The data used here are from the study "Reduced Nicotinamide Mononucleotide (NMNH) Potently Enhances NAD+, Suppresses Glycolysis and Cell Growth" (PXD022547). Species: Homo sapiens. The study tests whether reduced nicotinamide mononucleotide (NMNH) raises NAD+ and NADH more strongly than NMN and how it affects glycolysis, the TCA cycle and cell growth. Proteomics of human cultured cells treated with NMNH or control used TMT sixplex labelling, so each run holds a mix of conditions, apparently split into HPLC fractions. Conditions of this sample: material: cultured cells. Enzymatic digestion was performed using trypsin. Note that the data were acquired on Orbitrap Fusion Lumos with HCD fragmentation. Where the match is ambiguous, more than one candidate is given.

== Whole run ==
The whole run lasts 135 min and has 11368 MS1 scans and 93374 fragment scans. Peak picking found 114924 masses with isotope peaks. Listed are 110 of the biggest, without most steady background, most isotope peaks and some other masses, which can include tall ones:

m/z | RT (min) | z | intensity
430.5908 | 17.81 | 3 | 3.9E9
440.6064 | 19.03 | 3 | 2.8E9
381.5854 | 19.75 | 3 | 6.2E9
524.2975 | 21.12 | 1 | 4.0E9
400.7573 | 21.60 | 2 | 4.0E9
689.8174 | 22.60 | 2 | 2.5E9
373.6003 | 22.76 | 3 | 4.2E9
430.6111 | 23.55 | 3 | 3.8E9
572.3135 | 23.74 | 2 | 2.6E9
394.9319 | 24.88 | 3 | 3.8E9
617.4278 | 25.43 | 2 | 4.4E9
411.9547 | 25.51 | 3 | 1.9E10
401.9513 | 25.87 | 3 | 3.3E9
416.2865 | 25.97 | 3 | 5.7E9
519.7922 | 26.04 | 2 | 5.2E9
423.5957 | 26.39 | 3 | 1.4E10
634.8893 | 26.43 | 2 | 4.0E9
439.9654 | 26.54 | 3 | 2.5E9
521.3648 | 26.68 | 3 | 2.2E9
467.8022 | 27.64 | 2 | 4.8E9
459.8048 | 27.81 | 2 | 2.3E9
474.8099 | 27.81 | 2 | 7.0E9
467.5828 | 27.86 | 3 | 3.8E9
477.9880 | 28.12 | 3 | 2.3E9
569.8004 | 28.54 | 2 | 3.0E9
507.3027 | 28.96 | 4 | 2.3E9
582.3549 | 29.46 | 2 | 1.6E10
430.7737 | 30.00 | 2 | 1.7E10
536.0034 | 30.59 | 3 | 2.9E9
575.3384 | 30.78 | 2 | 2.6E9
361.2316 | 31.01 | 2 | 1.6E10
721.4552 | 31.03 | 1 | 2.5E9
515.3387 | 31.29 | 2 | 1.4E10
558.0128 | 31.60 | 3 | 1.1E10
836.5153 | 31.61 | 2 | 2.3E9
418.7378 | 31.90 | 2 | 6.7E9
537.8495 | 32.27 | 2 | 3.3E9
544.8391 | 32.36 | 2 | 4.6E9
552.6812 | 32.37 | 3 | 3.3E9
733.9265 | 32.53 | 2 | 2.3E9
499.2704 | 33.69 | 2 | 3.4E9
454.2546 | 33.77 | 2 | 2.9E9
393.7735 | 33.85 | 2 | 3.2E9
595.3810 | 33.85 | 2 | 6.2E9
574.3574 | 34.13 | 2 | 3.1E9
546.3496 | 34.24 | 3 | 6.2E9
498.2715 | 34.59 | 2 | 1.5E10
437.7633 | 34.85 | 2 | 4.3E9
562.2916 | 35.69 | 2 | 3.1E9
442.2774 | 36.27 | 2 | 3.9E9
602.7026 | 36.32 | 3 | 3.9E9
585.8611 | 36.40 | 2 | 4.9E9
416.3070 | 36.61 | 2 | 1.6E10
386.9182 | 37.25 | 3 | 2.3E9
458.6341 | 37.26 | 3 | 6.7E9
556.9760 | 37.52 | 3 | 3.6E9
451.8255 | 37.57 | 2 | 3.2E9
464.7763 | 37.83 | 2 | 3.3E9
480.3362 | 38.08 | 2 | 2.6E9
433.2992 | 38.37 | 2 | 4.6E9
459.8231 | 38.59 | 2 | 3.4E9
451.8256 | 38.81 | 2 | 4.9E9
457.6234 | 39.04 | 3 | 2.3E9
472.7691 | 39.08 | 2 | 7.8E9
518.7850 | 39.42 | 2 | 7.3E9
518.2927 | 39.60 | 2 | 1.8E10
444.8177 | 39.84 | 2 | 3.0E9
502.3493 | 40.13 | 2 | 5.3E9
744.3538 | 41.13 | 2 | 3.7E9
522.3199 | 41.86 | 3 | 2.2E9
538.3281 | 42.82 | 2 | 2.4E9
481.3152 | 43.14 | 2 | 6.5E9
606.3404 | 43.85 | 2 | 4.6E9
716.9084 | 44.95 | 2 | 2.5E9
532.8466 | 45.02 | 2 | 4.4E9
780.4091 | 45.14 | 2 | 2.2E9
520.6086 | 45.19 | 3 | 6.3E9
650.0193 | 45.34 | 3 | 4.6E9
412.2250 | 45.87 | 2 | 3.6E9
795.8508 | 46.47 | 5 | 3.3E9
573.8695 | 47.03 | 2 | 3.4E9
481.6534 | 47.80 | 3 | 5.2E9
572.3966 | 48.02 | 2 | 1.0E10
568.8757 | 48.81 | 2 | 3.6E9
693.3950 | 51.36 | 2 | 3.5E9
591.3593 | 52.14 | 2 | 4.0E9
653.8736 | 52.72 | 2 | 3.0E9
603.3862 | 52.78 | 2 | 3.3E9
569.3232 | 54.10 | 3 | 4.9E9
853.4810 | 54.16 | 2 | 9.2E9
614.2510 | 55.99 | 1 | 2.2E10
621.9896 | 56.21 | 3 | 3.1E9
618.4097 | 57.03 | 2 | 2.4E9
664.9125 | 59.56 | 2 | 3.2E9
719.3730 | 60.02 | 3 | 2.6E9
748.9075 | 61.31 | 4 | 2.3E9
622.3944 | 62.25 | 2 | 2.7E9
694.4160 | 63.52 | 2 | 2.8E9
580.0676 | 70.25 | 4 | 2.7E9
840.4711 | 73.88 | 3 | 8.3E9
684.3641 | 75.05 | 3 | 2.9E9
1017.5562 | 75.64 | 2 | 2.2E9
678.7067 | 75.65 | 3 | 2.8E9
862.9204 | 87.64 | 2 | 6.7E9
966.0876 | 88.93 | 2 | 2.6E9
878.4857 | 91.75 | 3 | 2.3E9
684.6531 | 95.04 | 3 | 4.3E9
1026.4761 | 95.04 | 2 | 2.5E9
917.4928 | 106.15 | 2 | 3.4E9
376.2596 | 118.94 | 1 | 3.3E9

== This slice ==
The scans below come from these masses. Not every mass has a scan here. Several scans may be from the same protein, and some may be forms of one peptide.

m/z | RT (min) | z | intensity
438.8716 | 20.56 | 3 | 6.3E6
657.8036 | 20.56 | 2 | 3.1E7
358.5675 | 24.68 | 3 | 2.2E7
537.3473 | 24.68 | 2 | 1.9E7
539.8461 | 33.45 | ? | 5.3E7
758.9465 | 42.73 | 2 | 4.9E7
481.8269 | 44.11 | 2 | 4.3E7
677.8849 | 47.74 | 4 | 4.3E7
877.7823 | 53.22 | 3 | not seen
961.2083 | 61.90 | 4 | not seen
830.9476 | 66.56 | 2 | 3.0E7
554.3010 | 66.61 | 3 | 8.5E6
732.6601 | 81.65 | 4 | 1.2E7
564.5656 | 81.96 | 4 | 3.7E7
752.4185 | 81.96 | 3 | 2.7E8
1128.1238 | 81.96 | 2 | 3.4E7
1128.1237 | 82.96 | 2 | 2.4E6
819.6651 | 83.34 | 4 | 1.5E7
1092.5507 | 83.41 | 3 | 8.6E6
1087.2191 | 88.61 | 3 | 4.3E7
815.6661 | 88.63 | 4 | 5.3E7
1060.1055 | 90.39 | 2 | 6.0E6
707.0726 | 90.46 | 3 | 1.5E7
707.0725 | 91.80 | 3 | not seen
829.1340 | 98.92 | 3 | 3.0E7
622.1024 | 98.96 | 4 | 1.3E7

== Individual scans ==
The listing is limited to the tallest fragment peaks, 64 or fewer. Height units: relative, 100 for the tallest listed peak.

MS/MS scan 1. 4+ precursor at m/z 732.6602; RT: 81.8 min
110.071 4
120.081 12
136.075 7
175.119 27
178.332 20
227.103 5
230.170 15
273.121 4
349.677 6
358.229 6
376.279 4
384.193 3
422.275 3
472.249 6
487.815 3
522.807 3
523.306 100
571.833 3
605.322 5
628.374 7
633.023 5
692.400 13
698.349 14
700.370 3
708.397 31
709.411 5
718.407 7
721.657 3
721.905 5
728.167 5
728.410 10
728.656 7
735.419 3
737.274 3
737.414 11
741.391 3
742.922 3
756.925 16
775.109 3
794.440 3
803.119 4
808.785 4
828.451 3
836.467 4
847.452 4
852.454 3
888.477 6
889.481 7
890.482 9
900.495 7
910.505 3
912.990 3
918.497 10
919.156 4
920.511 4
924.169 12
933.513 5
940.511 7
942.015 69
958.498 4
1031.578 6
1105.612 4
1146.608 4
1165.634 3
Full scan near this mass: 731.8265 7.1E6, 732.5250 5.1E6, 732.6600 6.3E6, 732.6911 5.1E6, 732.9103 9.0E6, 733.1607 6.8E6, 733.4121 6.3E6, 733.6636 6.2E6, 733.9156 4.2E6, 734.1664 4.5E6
Interpretation: [TMT6plex]-QQK[TMT6plex]SDPIQEIRDLAEITTLDR
Posterior probability: 0.99
What each peak is:
| m/z | ion |
|---|---|
| 523.306 | b5^2 |
| 942.015 | y16^2 |
| 708.397 | y12^2 |
| 175.119 | y1 |
| 756.925 | b9^2 |
| 230.170 | tag ion |
| 692.400 | b8^2 |
| 737.414 | b15^3 |
| 728.410 | parent-17^4 |
| 918.497 | y8 |
| 940.511 | b12-17^2 |
| 718.407 | y6 |
| 728.656 | parent-17^4 isotope |
| 628.374 | b7^2 |
| 1031.578 | y9 |
| 358.229 | b1 |
| 933.513 | y16-17^2 |
| 605.322 | y5 |
| 633.023 | b12^3 |
| 728.167 | parent-18^4 |
| 1146.608 | y10 |
| 847.452 | y7 |
| 1105.612 | b15^2 |
| 273.121 | y2-17 |
| 808.785 | b17^3 |
| 775.109 | b16^3 |
| 571.833 | b6^2 |
| 422.275 | b3^2 |

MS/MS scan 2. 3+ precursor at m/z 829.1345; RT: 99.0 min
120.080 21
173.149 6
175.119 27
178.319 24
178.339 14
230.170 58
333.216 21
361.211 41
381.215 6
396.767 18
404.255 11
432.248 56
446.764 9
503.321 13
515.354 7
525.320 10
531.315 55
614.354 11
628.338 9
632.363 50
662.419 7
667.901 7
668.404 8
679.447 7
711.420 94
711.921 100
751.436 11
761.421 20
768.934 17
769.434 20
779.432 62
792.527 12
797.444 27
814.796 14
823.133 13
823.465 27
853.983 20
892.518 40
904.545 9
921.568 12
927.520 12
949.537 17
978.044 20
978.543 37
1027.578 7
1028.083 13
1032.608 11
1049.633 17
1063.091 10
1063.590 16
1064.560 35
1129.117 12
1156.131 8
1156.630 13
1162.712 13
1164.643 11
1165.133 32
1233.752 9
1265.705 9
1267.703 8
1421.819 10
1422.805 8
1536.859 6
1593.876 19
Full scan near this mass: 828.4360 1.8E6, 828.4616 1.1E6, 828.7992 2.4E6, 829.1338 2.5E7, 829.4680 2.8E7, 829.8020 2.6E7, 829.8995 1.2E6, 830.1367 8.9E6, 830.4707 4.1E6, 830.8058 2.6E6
Interpretation: [TMT6plex]-MAVTFIGN[Deamidated]STAIQELFK[TMT6plex]R
Posterior probability: 0.99
What each peak is:
| m/z | ion |
|---|---|
| 711.921 | y10^2 isotope |
| 711.420 | y10^2 |
| 779.432 | b5 |
| 230.170 | tag ion |
| 432.248 | b2 |
| 531.315 | b3 |
| 632.363 | b4 |
| 361.211 | b1 |
| 892.518 | b6 |
| 978.543 | y15^2 isotope |
| 1064.560 | b8 |
| 175.119 | y1 |
| 797.444 | y12^2 |
| 823.465 | parent-17^3 |
| 120.080 | immonium F |
| 333.216 | a1 |
| 761.421 | b5-18 |
| 769.434 | y11^2 isotope |
| 853.983 | y13^2 |
| 978.044 | y15^2 |
| 1593.876 | y12 |
| 396.767 | y4^2 |
| 1049.633 | y6 |
| 768.934 | y11^2 |
| 949.537 | b7 |
| 1063.590 | y17^2 isotope |
| 823.133 | parent-18^3 |
| 1028.083 | y16^2 isotope |
| 1156.630 | b17^2 isotope |
| 1162.712 | y7 |
| 503.321 | a3 |
| 927.520 | y14^2 |
| 921.568 | y5 |
| 792.527 | y4 |
| 751.436 | a5 |
| 404.255 | a2 |
| 614.354 | b4-18 |
| 1032.608 | y6-17 |
| 1421.819 | y10 |
| 1063.091 | y17^2 |
| 525.320 | y6^2 |
| 1233.752 | y8 |
| 904.545 | y5-17 |
| 1156.131 | b17^2 |
| 668.404 | y9^2 isotope |
| 667.901 | y9^2 |
| 662.419 | y3-17 |
| 1027.578 | y16^2 |
| 515.354 | y2-17 |
| 679.447 | y3 |
| 1536.859 | y11 |

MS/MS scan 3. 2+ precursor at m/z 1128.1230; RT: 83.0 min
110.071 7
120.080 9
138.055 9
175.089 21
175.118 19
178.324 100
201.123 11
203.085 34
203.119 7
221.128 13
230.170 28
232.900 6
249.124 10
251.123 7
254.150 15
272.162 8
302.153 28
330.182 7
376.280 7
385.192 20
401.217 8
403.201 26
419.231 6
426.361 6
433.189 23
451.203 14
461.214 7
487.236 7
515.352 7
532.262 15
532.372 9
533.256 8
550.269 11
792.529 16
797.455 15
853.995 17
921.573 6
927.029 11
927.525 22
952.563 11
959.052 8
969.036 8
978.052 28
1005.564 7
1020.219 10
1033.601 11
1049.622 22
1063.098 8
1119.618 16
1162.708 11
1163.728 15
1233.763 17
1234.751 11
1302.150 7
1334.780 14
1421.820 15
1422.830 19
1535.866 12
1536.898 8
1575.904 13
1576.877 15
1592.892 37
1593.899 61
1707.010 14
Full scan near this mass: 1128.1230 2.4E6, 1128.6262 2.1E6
Against scan 2, this peptide measures about 230.15 Da lighter. Shared peaks include that scan's y1, y4, y5, y6, y7, y8 and y10.
Interpretation: MAVTFIGNSTAIQELFK[TMT6plex]R
Posterior probability: 0.99
What each peak is:
| m/z | ion |
|---|---|
| 1593.899 | y12 isotope |
| 1592.892 | y12 |
| 203.085 | b2 |
| 302.153 | b3 |
| 230.170 | tag ion |
| 403.201 | b4 |
| 1049.622 | y6 |
| 927.525 | y14^2 isotope |
| 175.089 | a2 |
| 385.192 | b4-18 |
| 175.118 | y1 |
| 1422.830 | y10 isotope |
| 1233.763 | y8 |
| 792.529 | y4 |
| 1119.618 | parent-17^2 |
| 532.262 | b5-18 |
| 254.150 | int(AVT-18) |
| 1421.820 | y10 |
| 1334.780 | y9 |
| 1535.866 | y11 |
| 1162.708 | y7 |
| 927.029 | y14^2 |
| 550.269 | b5 |
| 532.372 | y2 |
| 120.080 | immonium F |
| 272.162 | int(AVT) |
| 969.036 | y15-17^2 |
| 515.352 | y2-17 |
| 921.573 | y5 |
| 419.231 | int(AVTF) |

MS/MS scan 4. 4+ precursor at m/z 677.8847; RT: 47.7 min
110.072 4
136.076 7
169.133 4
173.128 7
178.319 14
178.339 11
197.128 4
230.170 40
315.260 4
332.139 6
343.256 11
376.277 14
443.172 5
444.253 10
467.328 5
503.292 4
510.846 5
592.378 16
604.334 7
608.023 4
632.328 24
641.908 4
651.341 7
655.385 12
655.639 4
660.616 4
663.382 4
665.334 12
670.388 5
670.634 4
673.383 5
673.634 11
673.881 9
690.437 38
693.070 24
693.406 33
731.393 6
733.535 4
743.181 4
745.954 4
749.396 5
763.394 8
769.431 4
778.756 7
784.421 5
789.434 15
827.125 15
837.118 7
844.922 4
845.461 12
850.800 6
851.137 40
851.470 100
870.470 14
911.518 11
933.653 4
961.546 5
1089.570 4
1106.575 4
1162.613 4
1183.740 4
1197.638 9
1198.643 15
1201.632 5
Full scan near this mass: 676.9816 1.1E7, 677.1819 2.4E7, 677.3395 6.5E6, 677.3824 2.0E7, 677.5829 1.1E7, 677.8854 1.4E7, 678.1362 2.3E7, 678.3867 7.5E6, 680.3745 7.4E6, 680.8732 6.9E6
Interpretation: [TMT6plex]-IC[Carbamidomethyl]EVRPC[Carbamidomethyl]GQPVYSSLK[TMT6plex]K[TMT6plex]
Posterior probability: 0.99
What each peak is:
| m/z | ion |
|---|---|
| 230.170 | tag ion |
| 690.437 | y8^2 |
| 693.406 | y14^3 isotope |
| 632.328 | b3 |
| 693.070 | y14^3 |
| 592.378 | y6^2 |
| 789.434 | y16^3 |
| 376.277 | y1 |
| 870.470 | b5-17 |
| 665.334 | b9^2 |
| 343.256 | b1 |
| 673.634 | parent-17^4 |
| 911.518 | y12^2 |
| 444.253 | b5^2 |
| 673.881 | parent-17^4 isotope |
| 763.394 | b11^2 |
| 604.334 | a3 |
| 136.076 | immonium Y |
| 731.393 | b4 |
| 467.328 | y4^2 |
| 510.846 | y5^2 |
| 443.172 | int(PC[Carbamidomethyl]GQ) |
| 673.383 | parent-18^4 |
| 315.260 | a1 |
| 745.954 | y9-17^2 |
| 733.535 | y2 |
| 503.292 | b2 |
| 641.908 | y7^2 |
| 933.653 | y4 |
| 1183.740 | y6 |
| 608.023 | y12^3 |
| 844.922 | b12^2 |

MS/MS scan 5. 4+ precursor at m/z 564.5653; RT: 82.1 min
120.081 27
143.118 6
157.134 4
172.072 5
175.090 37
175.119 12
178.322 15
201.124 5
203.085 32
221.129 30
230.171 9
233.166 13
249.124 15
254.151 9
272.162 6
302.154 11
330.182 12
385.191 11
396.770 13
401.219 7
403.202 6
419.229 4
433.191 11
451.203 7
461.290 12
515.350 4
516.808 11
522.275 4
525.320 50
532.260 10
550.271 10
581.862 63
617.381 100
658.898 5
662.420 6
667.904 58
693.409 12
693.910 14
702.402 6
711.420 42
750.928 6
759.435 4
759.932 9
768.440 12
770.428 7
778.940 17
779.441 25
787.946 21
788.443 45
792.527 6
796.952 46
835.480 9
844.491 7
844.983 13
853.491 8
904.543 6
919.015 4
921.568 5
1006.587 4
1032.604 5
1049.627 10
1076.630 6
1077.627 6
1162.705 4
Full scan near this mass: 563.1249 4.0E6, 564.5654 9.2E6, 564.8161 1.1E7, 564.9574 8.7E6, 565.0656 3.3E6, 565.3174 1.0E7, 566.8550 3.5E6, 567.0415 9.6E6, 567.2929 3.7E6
The same neutral mass as scan 3, at another charge. The peaks in common include scan 3's b2, b3, b4, b5, y1, y4, y5 and y6.
Interpretation: MAVTFIGNSTAIQELFK[TMT6plex]R
Posterior probability: 0.99
What each peak is:
| m/z | ion |
|---|---|
| 617.381 | y8^2 |
| 581.862 | y7^2 |
| 667.904 | y9^2 |
| 525.320 | y6^2 |
| 796.952 | y12^2 |
| 788.443 | y12-17^2 |
| 711.420 | y10^2 |
| 175.090 | a2 |
| 203.085 | b2 |
| 221.129 | int(TF-28) |
| 120.081 | immonium F |
| 787.946 | y12-18^2 |
| 249.124 | int(TF) |
| 396.770 | y4^2 |
| 844.983 | y13-17^2 |
| 175.119 | y1 |
| 768.440 | y11^2 |
| 461.290 | y5^2 |
| 385.191 | b4-18 |
| 516.808 | y6-17^2 |
| 302.154 | b3 |
| 550.271 | b5 |
| 532.260 | b5-18 |
| 1049.627 | y6 |
| 759.932 | y11-17^2 |
| 254.151 | int(AVT-18) |
| 230.171 | tag ion |
| 853.491 | y13^2 |
| 844.491 | y13-18^2 |
| 662.420 | y3-17 |
| 403.202 | b4 |
| 272.162 | int(AVT) |
| 904.543 | y5-17 |
| 792.527 | y4 |
| 201.124 | int(VT) |
| 172.072 | int(GN) |
| 658.898 | y9-18^2 |
| 1032.604 | y6-17 |
| 921.568 | y5 |
| 759.435 | y11-18^2 |
| 522.275 | a5 |
| 419.229 | int(AVTF) |
| 515.350 | y2-17 |

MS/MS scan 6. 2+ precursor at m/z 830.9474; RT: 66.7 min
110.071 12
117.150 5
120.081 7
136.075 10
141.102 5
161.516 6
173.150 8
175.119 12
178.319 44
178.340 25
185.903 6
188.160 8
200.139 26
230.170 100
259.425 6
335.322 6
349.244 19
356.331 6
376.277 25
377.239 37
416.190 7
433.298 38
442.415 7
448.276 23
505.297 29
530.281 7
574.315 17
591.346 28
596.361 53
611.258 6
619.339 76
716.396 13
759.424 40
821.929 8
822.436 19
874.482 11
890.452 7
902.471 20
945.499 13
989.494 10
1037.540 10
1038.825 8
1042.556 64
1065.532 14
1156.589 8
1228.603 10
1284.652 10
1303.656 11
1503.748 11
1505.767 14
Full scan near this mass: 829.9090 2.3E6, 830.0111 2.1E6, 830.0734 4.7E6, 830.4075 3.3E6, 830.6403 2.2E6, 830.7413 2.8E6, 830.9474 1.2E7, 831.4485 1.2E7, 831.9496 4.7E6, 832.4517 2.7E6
Interpretation: [TMT6plex]-FAGNPWYYGK[TMT6plex]
Posterior probability: 0.99
What each peak is:
| m/z | ion |
|---|---|
| 230.170 | tag ion |
| 619.339 | b4 |
| 1042.556 | y6 |
| 596.361 | y3 |
| 759.424 | y4 |
| 433.298 | y2 |
| 377.239 | b1 |
| 505.297 | b3 |
| 591.346 | a4 |
| 376.277 | y1 |
| 448.276 | b2 |
| 902.471 | b6 |
| 349.244 | a1 |
| 822.436 | parent-17^2 |
| 1065.532 | b7 |
| 945.499 | y5 |
| 716.396 | b5 |
| 874.482 | a6 |
| 1284.652 | y9 |
| 1228.603 | b8 |
| 1037.540 | a7 |
| 136.075 | immonium Y |
| 1156.589 | y7 |
| 120.081 | immonium F |

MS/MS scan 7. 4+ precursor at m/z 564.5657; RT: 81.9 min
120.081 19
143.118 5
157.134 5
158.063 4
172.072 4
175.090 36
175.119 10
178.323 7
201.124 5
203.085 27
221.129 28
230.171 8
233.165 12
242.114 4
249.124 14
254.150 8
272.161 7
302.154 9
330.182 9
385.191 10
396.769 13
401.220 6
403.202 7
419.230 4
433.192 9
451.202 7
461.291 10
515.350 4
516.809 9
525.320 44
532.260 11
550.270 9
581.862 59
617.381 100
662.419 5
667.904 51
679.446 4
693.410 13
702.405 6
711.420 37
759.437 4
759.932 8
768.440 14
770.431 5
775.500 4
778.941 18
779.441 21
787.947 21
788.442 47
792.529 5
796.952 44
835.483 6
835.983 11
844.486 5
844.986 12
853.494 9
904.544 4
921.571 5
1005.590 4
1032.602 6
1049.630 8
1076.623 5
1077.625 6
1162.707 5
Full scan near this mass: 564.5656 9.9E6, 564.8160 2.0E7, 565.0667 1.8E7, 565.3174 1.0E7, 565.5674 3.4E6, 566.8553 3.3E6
The same precursor as scan 5 and at about the same time. Recurring here: that scan's y6^2, y7^2, y8^2, y9^2, y10^2, y11^2, y12^2 and y13^2.
Interpretation: MAVTFIGNSTAIQELFK[TMT6plex]R
Posterior probability: 0.99
What each peak is:
| m/z | ion |
|---|---|
| 617.381 | y8^2 |
| 581.862 | y7^2 |
| 667.904 | y9^2 |
| 788.442 | y12-17^2 |
| 796.952 | y12^2 |
| 525.320 | y6^2 |
| 711.420 | y10^2 |
| 175.090 | a2 |
| 221.129 | int(TF-28) |
| 203.085 | b2 |
| 787.947 | y12-18^2 |
| 120.081 | immonium F |
| 768.440 | y11^2 |
| 249.124 | int(TF) |
| 396.769 | y4^2 |
| 844.986 | y13-17^2 |
| 532.260 | b5-18 |
| 175.119 | y1 |
| 385.191 | b4-18 |
| 461.291 | y5^2 |
| 550.270 | b5 |
| 302.154 | b3 |
| 516.809 | y6-17^2 |
| 853.494 | y13^2 |
| 1049.630 | y6 |
| 254.150 | int(AVT-18) |
| 759.932 | y11-17^2 |
| 230.171 | tag ion |
| 403.202 | b4 |
| 272.161 | int(AVT) |
| 1032.602 | y6-17 |
| 201.124 | int(VT) |
| 662.419 | y3-17 |
| 921.571 | y5 |
| 844.486 | y13-18^2 |
| 792.529 | y4 |
| 1162.707 | y7 |
| 759.437 | y11-18^2 |
| 419.230 | int(AVTF) |
| 172.072 | int(GN) |
| 515.350 | y2-17 |
| 775.500 | y4-17 |
| 679.446 | y3 |
| 904.544 | y5-17 |

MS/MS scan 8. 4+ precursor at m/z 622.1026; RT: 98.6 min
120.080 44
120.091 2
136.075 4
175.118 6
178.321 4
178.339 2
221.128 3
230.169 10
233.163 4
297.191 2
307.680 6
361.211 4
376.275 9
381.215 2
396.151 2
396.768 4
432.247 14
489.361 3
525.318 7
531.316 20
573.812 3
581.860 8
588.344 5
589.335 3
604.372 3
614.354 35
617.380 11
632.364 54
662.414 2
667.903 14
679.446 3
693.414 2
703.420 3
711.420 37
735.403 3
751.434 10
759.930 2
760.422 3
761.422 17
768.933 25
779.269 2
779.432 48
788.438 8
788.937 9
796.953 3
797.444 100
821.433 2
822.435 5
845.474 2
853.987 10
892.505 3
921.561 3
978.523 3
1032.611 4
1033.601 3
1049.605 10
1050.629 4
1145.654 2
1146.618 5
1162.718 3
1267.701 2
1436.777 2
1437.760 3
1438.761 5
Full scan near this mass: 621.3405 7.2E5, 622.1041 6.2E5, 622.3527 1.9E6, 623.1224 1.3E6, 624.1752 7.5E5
The same neutral mass as scan 2, at another charge and at about the same time. Shared peaks include scan 2's y4^2, y6^2, y7, y9^2, y10^2, y11^2, y12^2 and y13^2.
Interpretation: [TMT6plex]-MAVTFIGN[Deamidated]STAIQELFK[TMT6plex]R
Posterior probability: 0.99
What each peak is:
| m/z | ion |
|---|---|
| 797.444 | y12^2 |
| 632.364 | b4 |
| 779.432 | b5 |
| 120.080 | immonium F |
| 711.420 | y10^2 |
| 614.354 | b4-18 |
| 768.933 | y11^2 |
| 531.316 | b3 |
| 761.422 | b5-18 |
| 667.903 | y9^2 |
| 432.247 | b2 |
| 617.380 | y8^2 |
| 853.987 | y13^2 |
| 751.434 | a5 |
| 230.169 | tag ion |
| 788.937 | y12-17^2 |
| 581.860 | y7^2 |
| 788.438 | y12-18^2 |
| 525.318 | y6^2 |
| 175.118 | y1 |
| 361.211 | b1 |
| 1032.611 | y6-17 |
| 396.768 | y4^2 |
| 604.372 | a4 |
| 760.422 | y11-17^2 |
| 1162.718 | y7 |
| 679.446 | y3 |
| 845.474 | y13-17^2 |
| 759.930 | y11-18^2 |
| 662.414 | y3-17 |
| 1436.777 | b12 |

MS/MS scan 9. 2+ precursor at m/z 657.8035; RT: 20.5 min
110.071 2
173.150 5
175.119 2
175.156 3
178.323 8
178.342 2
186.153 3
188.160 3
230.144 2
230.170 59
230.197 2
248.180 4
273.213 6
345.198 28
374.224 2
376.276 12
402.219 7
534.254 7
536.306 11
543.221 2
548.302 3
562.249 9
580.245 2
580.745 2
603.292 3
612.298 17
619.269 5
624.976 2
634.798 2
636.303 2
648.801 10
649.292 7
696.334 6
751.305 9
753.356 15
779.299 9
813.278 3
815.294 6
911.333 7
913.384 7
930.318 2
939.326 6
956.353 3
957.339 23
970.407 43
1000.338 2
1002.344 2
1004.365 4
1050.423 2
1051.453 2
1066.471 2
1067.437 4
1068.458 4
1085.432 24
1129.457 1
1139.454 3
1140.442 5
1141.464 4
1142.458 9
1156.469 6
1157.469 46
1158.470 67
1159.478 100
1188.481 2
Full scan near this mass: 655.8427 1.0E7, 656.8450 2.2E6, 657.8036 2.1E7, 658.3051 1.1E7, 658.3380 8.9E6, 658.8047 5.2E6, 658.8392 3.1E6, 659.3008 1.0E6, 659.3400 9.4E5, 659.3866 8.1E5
Interpretation: [TMT6plex]-DGC[Carbamidomethyl]GC[Carbamidomethyl]C[Carbamidomethyl]K[TMT6plex]
Posterior probability: 0.99
What each peak is:
| m/z | ion |
|---|---|
| 230.170 | tag ion |
| 970.407 | y6 |
| 345.198 | b1 |
| 753.356 | y4 |
| 376.276 | y1 |
| 536.306 | y2 |
| 648.801 | parent-18^2 |
| 562.249 | b3 |
| 751.305 | a5 |
| 779.299 | b5 |
| 649.292 | parent-17^2 |
| 911.333 | a6 |
| 402.219 | b2 |
| 913.384 | y5 |
| 534.254 | a3 |
| 696.334 | y3 |
| 939.326 | b6 |
| 619.269 | b4 |
| 374.224 | a2 |

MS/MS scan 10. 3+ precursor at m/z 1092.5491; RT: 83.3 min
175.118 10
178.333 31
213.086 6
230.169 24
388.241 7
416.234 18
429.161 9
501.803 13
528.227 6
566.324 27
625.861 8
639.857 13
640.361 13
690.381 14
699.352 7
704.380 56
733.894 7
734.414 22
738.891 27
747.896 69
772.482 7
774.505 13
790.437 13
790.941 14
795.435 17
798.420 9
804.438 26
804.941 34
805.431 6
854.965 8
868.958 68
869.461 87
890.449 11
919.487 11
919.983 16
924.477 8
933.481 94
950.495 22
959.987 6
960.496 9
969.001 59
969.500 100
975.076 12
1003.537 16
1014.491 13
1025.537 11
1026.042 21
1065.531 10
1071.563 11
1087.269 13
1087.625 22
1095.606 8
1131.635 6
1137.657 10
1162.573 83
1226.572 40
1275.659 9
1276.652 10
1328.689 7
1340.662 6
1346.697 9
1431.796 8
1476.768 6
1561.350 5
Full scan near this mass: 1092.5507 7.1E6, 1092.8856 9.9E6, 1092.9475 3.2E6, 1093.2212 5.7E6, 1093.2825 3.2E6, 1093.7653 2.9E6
Interpretation: [TMT6plex]-GTK[TMT6plex]QEEFESIEEALPDTDVLYM[Oxidation]TR
Posterior probability: 0.99
What each peak is:
| m/z | ion |
|---|---|
| 969.500 | b13^2 isotope |
| 933.481 | b12^2 |
| 869.461 | b11^2 isotope |
| 1162.573 | y10-64 |
| 747.896 | b9^2 |
| 868.958 | b11^2 |
| 969.001 | b13^2 |
| 704.380 | b8^2 |
| 1226.572 | y10 |
| 804.941 | b10^2 isotope |
| 738.891 | b9-18^2 |
| 566.324 | b6^2 |
| 804.438 | b10^2 |
| 230.169 | tag ion |
| 734.414 | y6-64 |
| 950.495 | y8-64 |
| 1026.042 | b14^2 isotope |
| 795.435 | b10-18^2 |
| 640.361 | b7^2 isotope |
| 1014.491 | y8 |
| 501.803 | b5^2 |
| 639.857 | b7^2 |
| 1025.537 | b14^2 |
| 175.118 | y1 |
| 1276.652 | y11-64 isotope |
| 960.496 | b13-18^2 isotope |
| 1275.659 | y11-64 |
| 1346.697 | y12-64 |
| 429.161 | int(PDTD) |
| 798.420 | y6 |
| 924.477 | b12-18^2 |
| 388.241 | b2 |
| 699.352 | y5 |
| 1131.635 | b6 |
| 959.987 | b13-18^2 |
| 528.227 | int(PDTDV) |
| 1476.768 | b9-18 |
| 213.086 | int(PD) |

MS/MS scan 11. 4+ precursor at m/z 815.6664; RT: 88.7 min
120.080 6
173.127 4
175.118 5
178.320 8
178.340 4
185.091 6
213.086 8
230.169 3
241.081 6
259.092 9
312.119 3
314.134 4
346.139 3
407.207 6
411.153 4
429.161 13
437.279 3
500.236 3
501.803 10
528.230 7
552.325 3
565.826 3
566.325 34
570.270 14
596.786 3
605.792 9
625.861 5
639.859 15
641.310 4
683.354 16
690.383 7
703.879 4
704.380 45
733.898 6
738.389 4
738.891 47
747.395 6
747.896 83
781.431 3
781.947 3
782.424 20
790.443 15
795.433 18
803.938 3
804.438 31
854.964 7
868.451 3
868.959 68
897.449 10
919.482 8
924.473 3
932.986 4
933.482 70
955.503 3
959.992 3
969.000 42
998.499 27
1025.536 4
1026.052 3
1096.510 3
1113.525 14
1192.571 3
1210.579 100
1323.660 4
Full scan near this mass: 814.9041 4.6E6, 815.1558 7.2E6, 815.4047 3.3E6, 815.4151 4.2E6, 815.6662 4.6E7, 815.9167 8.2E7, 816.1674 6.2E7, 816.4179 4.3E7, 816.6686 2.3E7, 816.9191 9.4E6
Compared with scan 10, this peptide measures about 15.99 Da lighter. The peaks in common include scan 10's b8^2, b9^2, b10^2, b11^2, b12^2, b13^2, b14^2 and y1. Moved by the same mass: scan 10's y5 to 683.354, y6 to 782.424, y8 to 998.499, y10 to 1210.579.
Interpretation: [TMT6plex]-GTK[TMT6plex]QEEFESIEEALPDTDVLYMTR
Posterior probability: 0.99
What each peak is:
| m/z | ion |
|---|---|
| 1210.579 | y10 |
| 747.896 | b9^2 |
| 933.482 | b12^2 |
| 868.959 | b11^2 |
| 738.891 | b9-18^2 |
| 704.380 | b8^2 |
| 969.000 | b13^2 |
| 566.325 | b6^2 |
| 804.438 | b10^2 |
| 998.499 | y8 |
| 782.424 | y6 |
| 795.433 | b10-18^2 |
| 683.354 | y5 |
| 639.859 | b7^2 |
| 1113.525 | y9 |
| 570.270 | y4 |
| 429.161 | int(PDTD) |
| 897.449 | y7 |
| 501.803 | b5^2 |
| 605.792 | y10^2 |
| 259.092 | int(EE) |
| 213.086 | int(PD) |
| 528.230 | int(PDTDV) |
| 241.081 | int(EE-18) |
| 120.080 | immonium F |
| 407.207 | y3 |
| 185.091 | int(PD-28) |
| 175.118 | y1 |
| 1025.536 | b14^2 |
| 1323.660 | y11 |
| 314.134 | int(PDT) |
| 641.310 | int(PDTDVL) |
| 1192.571 | y10-18 |
| 924.473 | b12-18^2 |
| 437.279 | b4^2 |
| 230.169 | tag ion |
| 596.786 | y10-18^2 |
| 959.992 | b13-18^2 |

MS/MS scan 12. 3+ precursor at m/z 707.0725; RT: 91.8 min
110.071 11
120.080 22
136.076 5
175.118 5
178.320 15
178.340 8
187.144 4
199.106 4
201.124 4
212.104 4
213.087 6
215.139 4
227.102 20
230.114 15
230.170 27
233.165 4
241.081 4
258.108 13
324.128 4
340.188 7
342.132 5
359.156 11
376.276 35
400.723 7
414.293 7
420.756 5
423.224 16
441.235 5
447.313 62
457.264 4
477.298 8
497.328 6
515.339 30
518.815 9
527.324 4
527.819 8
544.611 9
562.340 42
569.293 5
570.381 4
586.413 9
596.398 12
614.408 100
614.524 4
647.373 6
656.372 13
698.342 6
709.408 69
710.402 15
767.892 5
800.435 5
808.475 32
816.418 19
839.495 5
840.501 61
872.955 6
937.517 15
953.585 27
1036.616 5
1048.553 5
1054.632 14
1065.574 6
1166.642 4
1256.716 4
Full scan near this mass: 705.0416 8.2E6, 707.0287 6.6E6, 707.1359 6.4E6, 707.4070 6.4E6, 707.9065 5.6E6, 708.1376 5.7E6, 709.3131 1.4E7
Interpretation: [TMT6plex]-ALTVPELTQQ[Deamidated]VFDAK[TMT6plex]
Posterior probability: 0.98
What each peak is:
| m/z | ion |
|---|---|
| 614.408 | b4 |
| 709.408 | y4 |
| 447.313 | y2 |
| 840.501 | b6 |
| 562.340 | y3 |
| 376.276 | y1 |
| 808.475 | y5 |
| 515.339 | b3 |
| 953.585 | b7 |
| 230.170 | tag ion |
| 120.080 | immonium F |
| 227.102 | int(PE) |
| 937.517 | y6 |
| 230.114 | int(TQ) |
| 1054.632 | b8 |
| 258.108 | int(QQ[Deamidated]) |
| 596.398 | b4-18 |
| 359.156 | int(TQQ[Deamidated]) |
| 586.413 | a4 |
| 414.293 | b2 |
| 340.188 | int(PEL) |
| 1065.574 | y7 |
| 497.328 | b3-18 |
| 1036.616 | b8-18 |
| 569.293 | int(PELTQ) |
| 1048.553 | y7-17 |
| 441.235 | int(PELT) |
| 201.124 | int(TV) |
| 199.106 | int(PE-28) |
| 215.139 | int(LT) |
| 212.104 | int(TQ-18) |
| 187.144 | int(LT-28) |

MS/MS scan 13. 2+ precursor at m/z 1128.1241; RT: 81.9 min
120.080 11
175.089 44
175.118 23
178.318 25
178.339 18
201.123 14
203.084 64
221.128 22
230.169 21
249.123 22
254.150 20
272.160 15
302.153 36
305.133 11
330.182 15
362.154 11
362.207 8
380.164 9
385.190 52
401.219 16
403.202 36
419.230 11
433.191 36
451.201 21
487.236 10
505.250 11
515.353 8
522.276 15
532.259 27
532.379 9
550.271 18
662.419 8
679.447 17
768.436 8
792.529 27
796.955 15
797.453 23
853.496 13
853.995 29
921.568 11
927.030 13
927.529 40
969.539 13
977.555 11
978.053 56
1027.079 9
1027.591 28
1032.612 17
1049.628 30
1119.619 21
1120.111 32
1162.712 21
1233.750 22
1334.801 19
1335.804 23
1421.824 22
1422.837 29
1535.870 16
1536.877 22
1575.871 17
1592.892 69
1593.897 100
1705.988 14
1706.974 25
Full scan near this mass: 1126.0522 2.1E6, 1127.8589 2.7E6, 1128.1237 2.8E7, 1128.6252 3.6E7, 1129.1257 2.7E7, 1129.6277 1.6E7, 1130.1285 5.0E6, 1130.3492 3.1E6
The same neutral mass as scan 7, in a different charge state and at about the same time. Recurring here: that scan's y3, y4, y5, y6, y7, y11^2, y12^2 and y13^2.
Interpretation: MAVTFIGNSTAIQELFK[TMT6plex]R
Posterior probability: 0.99
What each peak is:
| m/z | ion |
|---|---|
| 1593.897 | y12 isotope |
| 1592.892 | y12 |
| 203.084 | b2 |
| 385.190 | b4-18 |
| 175.089 | a2 |
| 302.153 | b3 |
| 403.202 | b4 |
| 1120.111 | parent-17^2 isotope |
| 1049.628 | y6 |
| 1422.837 | y10 isotope |
| 792.529 | y4 |
| 532.259 | b5-18 |
| 1335.804 | y9 isotope |
| 175.118 | y1 |
| 797.453 | y12^2 isotope |
| 249.123 | int(TF) |
| 1233.750 | y8 |
| 1536.877 | y11 isotope |
| 221.128 | int(TF-28) |
| 1421.824 | y10 |
| 1162.712 | y7 |
| 230.169 | tag ion |
| 1119.619 | parent-17^2 |
| 254.150 | int(AVT-18) |
| 1334.801 | y9 |
| 550.271 | b5 |
| 679.447 | y3 |
| 1575.871 | y12-17 |
| 1032.612 | y6-17 |
| 1535.870 | y11 |
| 522.276 | a5 |
| 272.160 | int(AVT) |
| 796.955 | y12^2 |
| 1705.988 | y13 |
| 201.123 | int(VT) |
| 927.030 | y14^2 |
| 853.496 | y13^2 |
| 120.080 | immonium F |
| 977.555 | y15^2 |
| 419.230 | int(AVTF) |
| 921.568 | y5 |
| 532.379 | y2 |
| 1027.079 | y16^2 |
| 362.207 | int(TFI) |
| 662.419 | y3-17 |
| 515.353 | y2-17 |
| 768.436 | y11^2 |

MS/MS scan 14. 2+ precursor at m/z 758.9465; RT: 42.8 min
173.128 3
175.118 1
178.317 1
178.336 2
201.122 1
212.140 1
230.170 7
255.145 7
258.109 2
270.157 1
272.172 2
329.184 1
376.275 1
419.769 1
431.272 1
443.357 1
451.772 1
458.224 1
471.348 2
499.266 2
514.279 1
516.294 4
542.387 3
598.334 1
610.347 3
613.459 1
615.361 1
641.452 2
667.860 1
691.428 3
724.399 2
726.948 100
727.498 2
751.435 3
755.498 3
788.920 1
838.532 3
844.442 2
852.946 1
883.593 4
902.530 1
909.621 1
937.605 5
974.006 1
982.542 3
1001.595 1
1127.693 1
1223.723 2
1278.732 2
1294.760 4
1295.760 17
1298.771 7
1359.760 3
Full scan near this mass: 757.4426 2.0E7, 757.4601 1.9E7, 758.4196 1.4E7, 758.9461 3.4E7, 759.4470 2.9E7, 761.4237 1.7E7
Interpretation: K[TMT6plex]LAVNM[Oxidation]VPFPR
Posterior probability: 0.55
Alternative assignments: [TMT6plex]-KLAVNM[Oxidation]VPFPR, 0.35
The site of the modification is ambiguous.
What each peak is (best match):
| m/z | ion |
|---|---|
| 726.948 | parent-64^2 |
| 230.170 | tag ion |
| 255.145 | y2-17 |
| 937.605 | b7-64 |
| 516.294 | y4 |
| 838.532 | b6-64 |
| 982.542 | y9-64 |
| 542.387 | b3 |
| 755.498 | b5 |
| 471.348 | b2 |
| 641.452 | b4 |
| 727.498 | a5 |
| 272.172 | y2 |
| 499.266 | y4-17 |
| 902.530 | b6 |
| 175.118 | y1 |
| 1001.595 | b7 |
| 615.361 | y5 |
| 613.459 | a4 |
| 443.357 | a2 |
| 598.334 | y5-17 |
| 451.772 | b6^2 |

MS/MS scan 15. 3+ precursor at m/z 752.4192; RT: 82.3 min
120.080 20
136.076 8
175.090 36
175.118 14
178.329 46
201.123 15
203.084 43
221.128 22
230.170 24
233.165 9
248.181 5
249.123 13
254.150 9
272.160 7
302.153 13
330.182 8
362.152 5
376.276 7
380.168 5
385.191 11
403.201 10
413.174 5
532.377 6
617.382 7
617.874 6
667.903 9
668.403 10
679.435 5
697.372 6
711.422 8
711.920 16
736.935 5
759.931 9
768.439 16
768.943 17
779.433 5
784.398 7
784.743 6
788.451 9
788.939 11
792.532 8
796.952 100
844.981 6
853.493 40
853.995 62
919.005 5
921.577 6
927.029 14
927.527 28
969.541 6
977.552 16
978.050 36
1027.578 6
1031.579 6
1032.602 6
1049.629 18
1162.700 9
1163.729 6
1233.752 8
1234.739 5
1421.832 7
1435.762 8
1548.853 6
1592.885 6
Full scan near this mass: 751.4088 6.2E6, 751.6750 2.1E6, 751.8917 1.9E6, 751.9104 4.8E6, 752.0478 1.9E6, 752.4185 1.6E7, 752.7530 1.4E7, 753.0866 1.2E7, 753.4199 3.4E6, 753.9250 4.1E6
Same neutral mass as scan 7, at another charge and at about the same time. Shared peaks include that scan's y5, y6, y8^2, y9^2, y10^2, y11^2, y12^2 and y13^2.
Interpretation: MAVTFIGNSTAIQELFK[TMT6plex]R
Posterior probability: 0.99
What each peak is:
| m/z | ion |
|---|---|
| 796.952 | y12^2 |
| 853.995 | y13^2 isotope |
| 203.084 | b2 |
| 853.493 | y13^2 |
| 978.050 | y15^2 isotope |
| 175.090 | a2 |
| 927.527 | y14^2 isotope |
| 230.170 | tag ion |
| 221.128 | int(TF-28) |
| 120.080 | immonium F |
| 1049.629 | y6 |
| 768.943 | y11^2 isotope |
| 768.439 | y11^2 |
| 977.552 | y15^2 |
| 201.123 | int(VT) |
| 175.118 | y1 |
| 927.029 | y14^2 |
| 249.123 | int(TF) |
| 302.153 | b3 |
| 385.191 | b4-18 |
| 403.201 | b4 |
| 668.403 | y9^2 isotope |
| 667.903 | y9^2 |
| 254.150 | int(AVT-18) |
| 759.931 | y11-17^2 |
| 1233.752 | y8 |
| 711.422 | y10^2 |
| 792.532 | y4 |
| 272.160 | int(AVT) |
| 617.382 | y8^2 |
| 1421.832 | y10 |
| 921.577 | y5 |
| 532.377 | y2 |
| 844.981 | y13-17^2 |
| 1032.602 | y6-17 |
| 1592.885 | y12 |

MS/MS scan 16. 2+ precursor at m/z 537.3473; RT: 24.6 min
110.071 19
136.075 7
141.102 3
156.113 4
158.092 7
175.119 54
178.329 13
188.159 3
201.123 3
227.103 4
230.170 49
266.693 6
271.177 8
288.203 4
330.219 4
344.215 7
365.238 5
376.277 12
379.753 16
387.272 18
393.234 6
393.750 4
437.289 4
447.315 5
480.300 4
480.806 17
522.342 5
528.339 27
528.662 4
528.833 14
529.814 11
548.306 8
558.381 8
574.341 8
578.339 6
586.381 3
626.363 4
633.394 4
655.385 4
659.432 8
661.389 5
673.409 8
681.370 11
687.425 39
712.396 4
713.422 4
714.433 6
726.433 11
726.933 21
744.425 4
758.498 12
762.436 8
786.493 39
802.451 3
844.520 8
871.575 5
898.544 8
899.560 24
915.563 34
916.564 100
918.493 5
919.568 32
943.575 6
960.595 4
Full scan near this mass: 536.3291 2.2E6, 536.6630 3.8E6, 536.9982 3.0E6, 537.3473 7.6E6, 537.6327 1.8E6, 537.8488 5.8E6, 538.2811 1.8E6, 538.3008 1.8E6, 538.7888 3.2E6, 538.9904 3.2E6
Interpretation: ISK[TMT6plex]EVIR
Posterior probability: 0.98
What each peak is:
| m/z | ion |
|---|---|
| 175.119 | y1 |
| 230.170 | tag ion |
| 687.425 | b4 |
| 786.493 | b5 |
| 528.339 | parent-18^2 |
| 387.272 | y3 |
| 480.806 | y6^2 |
| 528.833 | parent-17^2 |
| 758.498 | a5 |
| 558.381 | b3 |
| 574.341 | int(SK[TMT6plex]E) |
| 659.432 | a4 |
| 271.177 | y2-17 |
| 673.409 | int(SK[TMT6plex]EV) |
| 158.092 | y1-17 |
| 344.215 | b4^2 |
| 943.575 | y6-17 |
| 960.595 | y6 |
| 288.203 | y2 |
| 393.750 | b5^2 |
| 437.289 | y5^2 |
| 201.123 | b2 |

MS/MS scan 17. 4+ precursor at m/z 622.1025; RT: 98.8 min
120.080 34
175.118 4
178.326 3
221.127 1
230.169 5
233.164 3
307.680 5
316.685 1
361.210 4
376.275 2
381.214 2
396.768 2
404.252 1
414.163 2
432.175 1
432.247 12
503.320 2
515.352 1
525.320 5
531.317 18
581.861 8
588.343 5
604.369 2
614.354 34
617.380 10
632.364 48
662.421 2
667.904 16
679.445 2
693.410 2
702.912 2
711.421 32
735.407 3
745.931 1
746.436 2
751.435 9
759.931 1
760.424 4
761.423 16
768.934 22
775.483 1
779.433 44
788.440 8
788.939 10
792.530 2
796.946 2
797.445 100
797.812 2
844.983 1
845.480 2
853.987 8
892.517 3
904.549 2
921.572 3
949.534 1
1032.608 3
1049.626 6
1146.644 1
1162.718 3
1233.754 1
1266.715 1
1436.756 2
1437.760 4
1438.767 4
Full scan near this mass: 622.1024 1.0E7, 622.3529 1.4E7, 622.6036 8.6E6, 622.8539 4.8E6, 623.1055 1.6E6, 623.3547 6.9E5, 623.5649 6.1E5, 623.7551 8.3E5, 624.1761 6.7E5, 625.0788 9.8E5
The same precursor as scan 8 and at about the same time. Shared peaks include scan 8's y7, y7^2, y8^2, y9^2, y10^2, y11^2, y12^2 and y13^2.
Interpretation: [TMT6plex]-MAVTFIGN[Deamidated]STAIQELFK[TMT6plex]R
Posterior probability: 0.99
What each peak is:
| m/z | ion |
|---|---|
| 797.445 | y12^2 |
| 632.364 | b4 |
| 779.433 | b5 |
| 120.080 | immonium F |
| 614.354 | b4-18 |
| 711.421 | y10^2 |
| 768.934 | y11^2 |
| 531.317 | b3 |
| 667.904 | y9^2 |
| 761.423 | b5-18 |
| 432.247 | b2 |
| 617.380 | y8^2 |
| 788.939 | y12-18^2 isotope |
| 751.435 | a5 |
| 853.987 | y13^2 |
| 581.861 | y7^2 |
| 788.440 | y12-18^2 |
| 1049.626 | y6 |
| 525.320 | y6^2 |
| 230.169 | tag ion |
| 175.118 | y1 |
| 361.210 | b1 |
| 760.424 | y11-17^2 |
| 1032.608 | y6-17 |
| 892.517 | b6 |
| 921.572 | y5 |
| 1162.718 | y7 |
| 503.320 | a3 |
| 792.530 | y4 |
| 604.369 | a4 |
| 702.912 | y10-17^2 |
| 904.549 | y5-17 |
| 396.768 | y4^2 |
| 662.421 | y3-17 |
| 679.445 | y3 |
| 1436.756 | b12 |
| 845.480 | y13-17^2 |
| 759.931 | y11-18^2 |
| 404.252 | a2 |
| 844.983 | y13-18^2 |
| 515.352 | y2-17 |
| 949.534 | b7 |
| 1233.754 | y8 |

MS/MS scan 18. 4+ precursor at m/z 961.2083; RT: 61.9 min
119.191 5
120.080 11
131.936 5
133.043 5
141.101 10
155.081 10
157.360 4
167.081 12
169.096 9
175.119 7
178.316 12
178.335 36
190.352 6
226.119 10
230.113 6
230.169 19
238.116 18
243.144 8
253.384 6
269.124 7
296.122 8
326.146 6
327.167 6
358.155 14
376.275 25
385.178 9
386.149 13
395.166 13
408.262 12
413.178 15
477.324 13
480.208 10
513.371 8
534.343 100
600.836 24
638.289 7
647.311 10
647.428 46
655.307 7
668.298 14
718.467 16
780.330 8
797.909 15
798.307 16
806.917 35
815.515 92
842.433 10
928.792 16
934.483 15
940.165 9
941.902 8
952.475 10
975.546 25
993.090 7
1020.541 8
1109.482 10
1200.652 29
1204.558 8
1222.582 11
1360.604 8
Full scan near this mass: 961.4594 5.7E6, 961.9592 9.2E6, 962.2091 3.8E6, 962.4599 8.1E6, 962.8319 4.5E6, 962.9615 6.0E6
Interpretation: [Acetyl]-AEPSAATQSHSISSSSFGAEPSAPGGGGSPGAC[Carbamidomethyl]PALGTK[TMT6plex]
Posterior probability: 0.90
What each peak is:
| m/z | ion |
|---|---|
| 534.343 | y3 |
| 815.515 | y6 |
| 647.428 | y4 |
| 806.917 | y16^2 |
| 1200.652 | y10 |
| 975.546 | y7 |
| 376.275 | y1 |
| 600.836 | y10^2 |
| 230.169 | tag ion |
| 718.467 | y5 |
| 413.178 | int(PGGGGS) |
| 934.483 | y19^2 |
| 797.909 | y16-18^2 |
| 386.149 | int(PGAC[Carbamidomethyl]) |
| 477.324 | y2 |
| 408.262 | y6^2 |
| 120.080 | immonium F |
| 1222.582 | b12 |
| 141.101 | int(AP-28) |
| 1109.482 | b11 |
| 226.119 | int(APG) |
| 480.208 | b5-18 |
| 155.081 | int(PG) |
| 842.433 | y17^2 |
| 169.096 | int(AP) |
| 1204.558 | b12-18 |
| 269.124 | int(PGGG) |
| 655.307 | b13^2 |
| 230.113 | int(TQ) |
| 326.146 | int(PGGGG) |
| 327.167 | int(PSAA) |
| 133.043 | immonium C(cam) |

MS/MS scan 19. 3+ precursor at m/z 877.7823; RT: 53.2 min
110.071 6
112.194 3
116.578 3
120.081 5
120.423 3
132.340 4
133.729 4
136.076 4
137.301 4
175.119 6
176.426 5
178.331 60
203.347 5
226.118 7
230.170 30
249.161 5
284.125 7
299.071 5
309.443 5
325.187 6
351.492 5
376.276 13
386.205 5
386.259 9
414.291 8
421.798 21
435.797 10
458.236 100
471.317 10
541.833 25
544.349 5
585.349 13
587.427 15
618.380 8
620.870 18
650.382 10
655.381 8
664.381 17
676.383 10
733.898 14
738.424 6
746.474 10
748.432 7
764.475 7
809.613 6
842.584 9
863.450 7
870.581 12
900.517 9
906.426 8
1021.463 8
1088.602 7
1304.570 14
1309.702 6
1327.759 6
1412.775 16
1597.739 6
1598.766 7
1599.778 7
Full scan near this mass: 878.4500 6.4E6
Interpretation: [TMT6plex]-K[TMT6plex]PSVPDSASPADDSFVDPGER
Posterior probability: 0.99
What each peak is:
| m/z | ion |
|---|---|
| 458.236 | y4 |
| 230.170 | tag ion |
| 541.833 | b6^2 |
| 620.870 | b8^2 |
| 664.381 | b9^2 |
| 587.427 | b1 |
| 1304.570 | y12 |
| 585.349 | b7^2 |
| 870.581 | b4 |
| 435.797 | b4^2 |
| 386.259 | b3^2 |
| 842.584 | a4 |
| 906.426 | y8 |
| 1021.463 | y9 |
| 655.381 | b9-18^2 |
| 284.125 | int(PAD) |
| 863.450 | b13^2 |
| 748.432 | b11^2 |
| 175.119 | y1 |
| 1327.759 | b9 |
| 120.081 | immonium F |

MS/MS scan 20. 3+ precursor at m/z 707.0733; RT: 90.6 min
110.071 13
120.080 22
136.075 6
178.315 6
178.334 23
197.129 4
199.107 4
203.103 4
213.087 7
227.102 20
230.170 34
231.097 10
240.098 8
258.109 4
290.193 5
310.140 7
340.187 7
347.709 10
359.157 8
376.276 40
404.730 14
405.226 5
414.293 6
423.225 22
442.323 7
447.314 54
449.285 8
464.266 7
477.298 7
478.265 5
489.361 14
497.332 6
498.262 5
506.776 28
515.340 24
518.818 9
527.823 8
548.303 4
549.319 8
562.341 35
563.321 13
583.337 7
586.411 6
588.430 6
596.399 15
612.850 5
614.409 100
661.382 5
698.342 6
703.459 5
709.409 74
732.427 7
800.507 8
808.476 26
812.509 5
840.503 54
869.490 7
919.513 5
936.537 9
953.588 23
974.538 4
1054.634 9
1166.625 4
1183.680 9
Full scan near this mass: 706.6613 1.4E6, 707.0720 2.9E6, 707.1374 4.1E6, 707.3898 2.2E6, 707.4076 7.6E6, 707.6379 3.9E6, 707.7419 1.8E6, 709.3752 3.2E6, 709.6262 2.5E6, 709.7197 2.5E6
The same precursor as scan 12. A modification may sit on another residue here, which would move the fragments between the two sites. The peaks in common include scan 12's b6, b7, b8, y1, y2, y3, y4 and y5.
Interpretation: [TMT6plex]-ALTVPELTQ[Deamidated]QVFDAK[TMT6plex]
Posterior probability: 0.98
What each peak is:
| m/z | ion |
|---|---|
| 614.409 | b4 |
| 709.409 | y4 |
| 447.314 | y2 |
| 840.503 | b6 |
| 376.276 | y1 |
| 562.341 | y3 |
| 230.170 | tag ion |
| 808.476 | y5 |
| 515.340 | b3 |
| 953.588 | b7 |
| 120.080 | immonium F |
| 227.102 | int(PE) |
| 596.399 | b4-18 |
| 231.097 | int(TQ[Deamidated]) |
| 1183.680 | b9 |
| 936.537 | y6 |
| 1054.634 | b8 |
| 359.157 | int(TQ[Deamidated]Q) |
| 340.187 | int(PEL) |
| 213.087 | int(TQ[Deamidated]-18) |
| 414.293 | b2 |
| 586.411 | a4 |
| 497.332 | b3-18 |
| 919.513 | y6-17 |
| 812.509 | a6 |
| 197.129 | int(VP) |
| 199.107 | int(PE-28) |
| 1166.625 | y8 |
| 203.103 | int(TQ[Deamidated]-28) |
| 258.109 | int(Q[Deamidated]Q) |

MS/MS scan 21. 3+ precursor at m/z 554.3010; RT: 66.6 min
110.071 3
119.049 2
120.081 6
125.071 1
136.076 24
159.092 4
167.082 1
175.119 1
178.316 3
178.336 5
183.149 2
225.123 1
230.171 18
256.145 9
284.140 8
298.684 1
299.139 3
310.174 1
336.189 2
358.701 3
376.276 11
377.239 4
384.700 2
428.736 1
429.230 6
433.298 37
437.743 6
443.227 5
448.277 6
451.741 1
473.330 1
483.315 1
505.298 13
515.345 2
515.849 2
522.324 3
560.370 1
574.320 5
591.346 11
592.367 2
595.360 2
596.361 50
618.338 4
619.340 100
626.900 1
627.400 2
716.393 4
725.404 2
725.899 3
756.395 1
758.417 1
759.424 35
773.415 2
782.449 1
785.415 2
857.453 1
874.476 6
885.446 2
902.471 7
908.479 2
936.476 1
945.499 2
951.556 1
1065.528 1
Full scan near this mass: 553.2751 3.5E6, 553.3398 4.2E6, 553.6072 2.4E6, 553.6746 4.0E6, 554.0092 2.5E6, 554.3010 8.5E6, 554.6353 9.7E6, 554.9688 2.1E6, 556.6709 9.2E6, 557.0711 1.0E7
The same neutral mass as scan 6, in a different charge state and at about the same time. Shared peaks include scan 6's b5, b6, b7, y1, y2, y3, y4 and y5.
Interpretation: [TMT6plex]-FAGNPWYYGK[TMT6plex]
Posterior probability: 0.99
What each peak is:
| m/z | ion |
|---|---|
| 619.340 | b4 |
| 596.361 | y3 |
| 433.298 | y2 |
| 759.424 | y4 |
| 136.076 | immonium Y |
| 230.171 | tag ion |
| 505.298 | b3 |
| 591.346 | a4 |
| 376.276 | y1 |
| 256.145 | int(PW-28) |
| 284.140 | int(PW) |
| 902.471 | b6 |
| 874.476 | a6 |
| 120.081 | immonium F |
| 448.277 | b2 |
| 716.393 | b5 |
| 377.239 | b1 |
| 159.092 | immonium W |
| 945.499 | y5 |
| 885.446 | b6-17 |
| 298.684 | y3^2 |
| 1065.528 | b7 |

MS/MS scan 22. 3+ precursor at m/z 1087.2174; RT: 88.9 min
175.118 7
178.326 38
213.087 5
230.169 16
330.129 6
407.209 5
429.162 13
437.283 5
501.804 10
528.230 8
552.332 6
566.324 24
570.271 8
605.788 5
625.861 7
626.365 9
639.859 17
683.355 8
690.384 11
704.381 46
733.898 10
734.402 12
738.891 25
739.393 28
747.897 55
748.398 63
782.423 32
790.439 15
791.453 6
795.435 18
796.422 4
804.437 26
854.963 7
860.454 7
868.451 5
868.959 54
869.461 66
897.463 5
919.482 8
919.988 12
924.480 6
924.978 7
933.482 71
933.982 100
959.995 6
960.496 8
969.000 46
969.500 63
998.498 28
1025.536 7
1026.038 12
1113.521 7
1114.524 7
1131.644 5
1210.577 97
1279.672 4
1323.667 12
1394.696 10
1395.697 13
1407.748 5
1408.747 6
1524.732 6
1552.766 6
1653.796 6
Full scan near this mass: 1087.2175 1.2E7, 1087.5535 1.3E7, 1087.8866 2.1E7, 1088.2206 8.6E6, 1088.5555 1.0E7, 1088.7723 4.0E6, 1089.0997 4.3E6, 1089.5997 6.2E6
The same neutral mass as scan 11, in a different charge state and at about the same time. The peaks in common include that scan's y4, y5, y6, y8, y9, y10, y10^2 and y11.
Interpretation: [TMT6plex]-GTK[TMT6plex]QEEFESIEEALPDTDVLYMTR
Posterior probability: 0.99
What each peak is:
| m/z | ion |
|---|---|
| 933.982 | b12^2 isotope |
| 1210.577 | y10 |
| 933.482 | b12^2 |
| 869.461 | b11^2 isotope |
| 969.500 | b13^2 isotope |
| 748.398 | b9^2 isotope |
| 747.897 | b9^2 |
| 868.959 | b11^2 |
| 704.381 | b8^2 |
| 969.000 | b13^2 |
| 782.423 | y6 |
| 998.498 | y8 |
| 739.393 | b9-18^2 isotope |
| 804.437 | b10^2 |
| 738.891 | b9-18^2 |
| 566.324 | b6^2 |
| 795.435 | b10-18^2 |
| 639.859 | b7^2 |
| 230.169 | tag ion |
| 429.162 | int(PDTD) |
| 1395.697 | y12 isotope |
| 1026.038 | b14^2 isotope |
| 1323.667 | y11 |
| 501.804 | b5^2 |
| 1394.696 | y12 |
| 960.496 | b13-18^2 isotope |
| 528.230 | int(PDTDV) |
| 683.355 | y5 |
| 570.271 | y4 |
| 860.454 | b11-17^2 |
| 924.978 | b12-18^2 isotope |
| 175.118 | y1 |
| 1025.536 | b14^2 |
| 1114.524 | y9 isotope |
| 1113.521 | y9 |
| 1408.747 | b8 isotope |
| 959.995 | b13-18^2 |
| 330.129 | int(EEA) |
| 924.480 | b12-18^2 |
| 213.087 | int(PD) |
| 437.283 | b4^2 |
| 1131.644 | b6 |
| 1407.748 | b8 |
| 407.209 | y3 |
| 605.788 | y10^2 |

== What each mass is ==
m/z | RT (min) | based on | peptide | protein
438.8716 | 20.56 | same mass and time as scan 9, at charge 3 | [TMT6plex]-DGC[Carbamidomethyl]GC[Carbamidomethyl]C[Carbamidomethyl]K[TMT6plex] | CCN1 (or a close relative)
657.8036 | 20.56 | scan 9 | [TMT6plex]-DGC[Carbamidomethyl]GC[Carbamidomethyl]C[Carbamidomethyl]K[TMT6plex] | CCN1 (or a close relative)
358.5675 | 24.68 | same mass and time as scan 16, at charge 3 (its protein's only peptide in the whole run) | ISK[TMT6plex]EVIR | ECI2 (rests on one peptide)
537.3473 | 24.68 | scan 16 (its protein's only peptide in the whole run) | ISK[TMT6plex]EVIR | ECI2 (rests on one peptide)
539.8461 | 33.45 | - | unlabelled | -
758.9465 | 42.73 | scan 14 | K[TMT6plex]LAVNM[Oxidation]VPFPR (site uncertain) | TUBB (or a close relative)
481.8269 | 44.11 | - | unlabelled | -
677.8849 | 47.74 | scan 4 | [TMT6plex]-IC[Carbamidomethyl]EVRPC[Carbamidomethyl]GQPVYSSLK[TMT6plex]K[TMT6plex] | CCN1
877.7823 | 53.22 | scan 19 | [TMT6plex]-K[TMT6plex]PSVPDSASPADDSFVDPGER | NCK1
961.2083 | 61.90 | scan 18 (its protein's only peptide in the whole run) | [Acetyl]-AEPSAATQSHSISSSSFGAEPSAPGGGGSPGAC[Carbamidomethyl]PALGTK[TMT6plex] | RTN3 (rests on one peptide)
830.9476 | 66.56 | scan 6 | [TMT6plex]-FAGNPWYYGK[TMT6plex] | NCK1
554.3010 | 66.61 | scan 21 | [TMT6plex]-FAGNPWYYGK[TMT6plex] | NCK1
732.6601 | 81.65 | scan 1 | [TMT6plex]-QQK[TMT6plex]SDPIQEIRDLAEITTLDR | ERP44
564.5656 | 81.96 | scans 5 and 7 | MAVTFIGNSTAIQELFK[TMT6plex]R | TUBB
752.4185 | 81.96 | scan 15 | MAVTFIGNSTAIQELFK[TMT6plex]R | TUBB
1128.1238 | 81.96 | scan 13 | MAVTFIGNSTAIQELFK[TMT6plex]R | TUBB
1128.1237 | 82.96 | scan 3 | MAVTFIGNSTAIQELFK[TMT6plex]R | TUBB
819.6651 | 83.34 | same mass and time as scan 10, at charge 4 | [TMT6plex]-GTK[TMT6plex]QEEFESIEEALPDTDVLYM[Oxidation]TR | CAD
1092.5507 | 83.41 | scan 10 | [TMT6plex]-GTK[TMT6plex]QEEFESIEEALPDTDVLYM[Oxidation]TR | CAD
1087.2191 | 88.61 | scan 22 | [TMT6plex]-GTK[TMT6plex]QEEFESIEEALPDTDVLYMTR | CAD
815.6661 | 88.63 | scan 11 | [TMT6plex]-GTK[TMT6plex]QEEFESIEEALPDTDVLYMTR | CAD
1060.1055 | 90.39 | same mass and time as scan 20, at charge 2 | [TMT6plex]-ALTVPELTQ[Deamidated]QVFDAK[TMT6plex] | TUBB
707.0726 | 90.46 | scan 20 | [TMT6plex]-ALTVPELTQ[Deamidated]QVFDAK[TMT6plex] | TUBB
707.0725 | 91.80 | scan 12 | [TMT6plex]-ALTVPELTQQ[Deamidated]VFDAK[TMT6plex] | TUBB
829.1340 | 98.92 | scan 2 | [TMT6plex]-MAVTFIGN[Deamidated]STAIQELFK[TMT6plex]R | TUBB
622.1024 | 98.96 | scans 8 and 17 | [TMT6plex]-MAVTFIGN[Deamidated]STAIQELFK[TMT6plex]R | TUBB

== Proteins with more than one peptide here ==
- Scans 2, 3, 5, 7, 8, 12, 13, 14, 15, 17 and 20: 3 peptides of Tubulin beta chain (TUBB, P07437). These scans cover residues 252-262, 283-297 and 363-380 of its 444 residues. 1 of the peptides could also come from a close relative.
- Scans 4 and 9: 2 peptides of CCN family member 1 (CCN1, O00622). These scans cover residues 48-54 and 266-282 of its 381 residues. 1 of the peptides could also come from a close relative.
- Scans 6, 19 and 21: 2 peptides of SH2/SH3 adapter protein NCK1 (NCK1, P16333). These scans cover residues 83-103 and 277-286 of its 377 residues.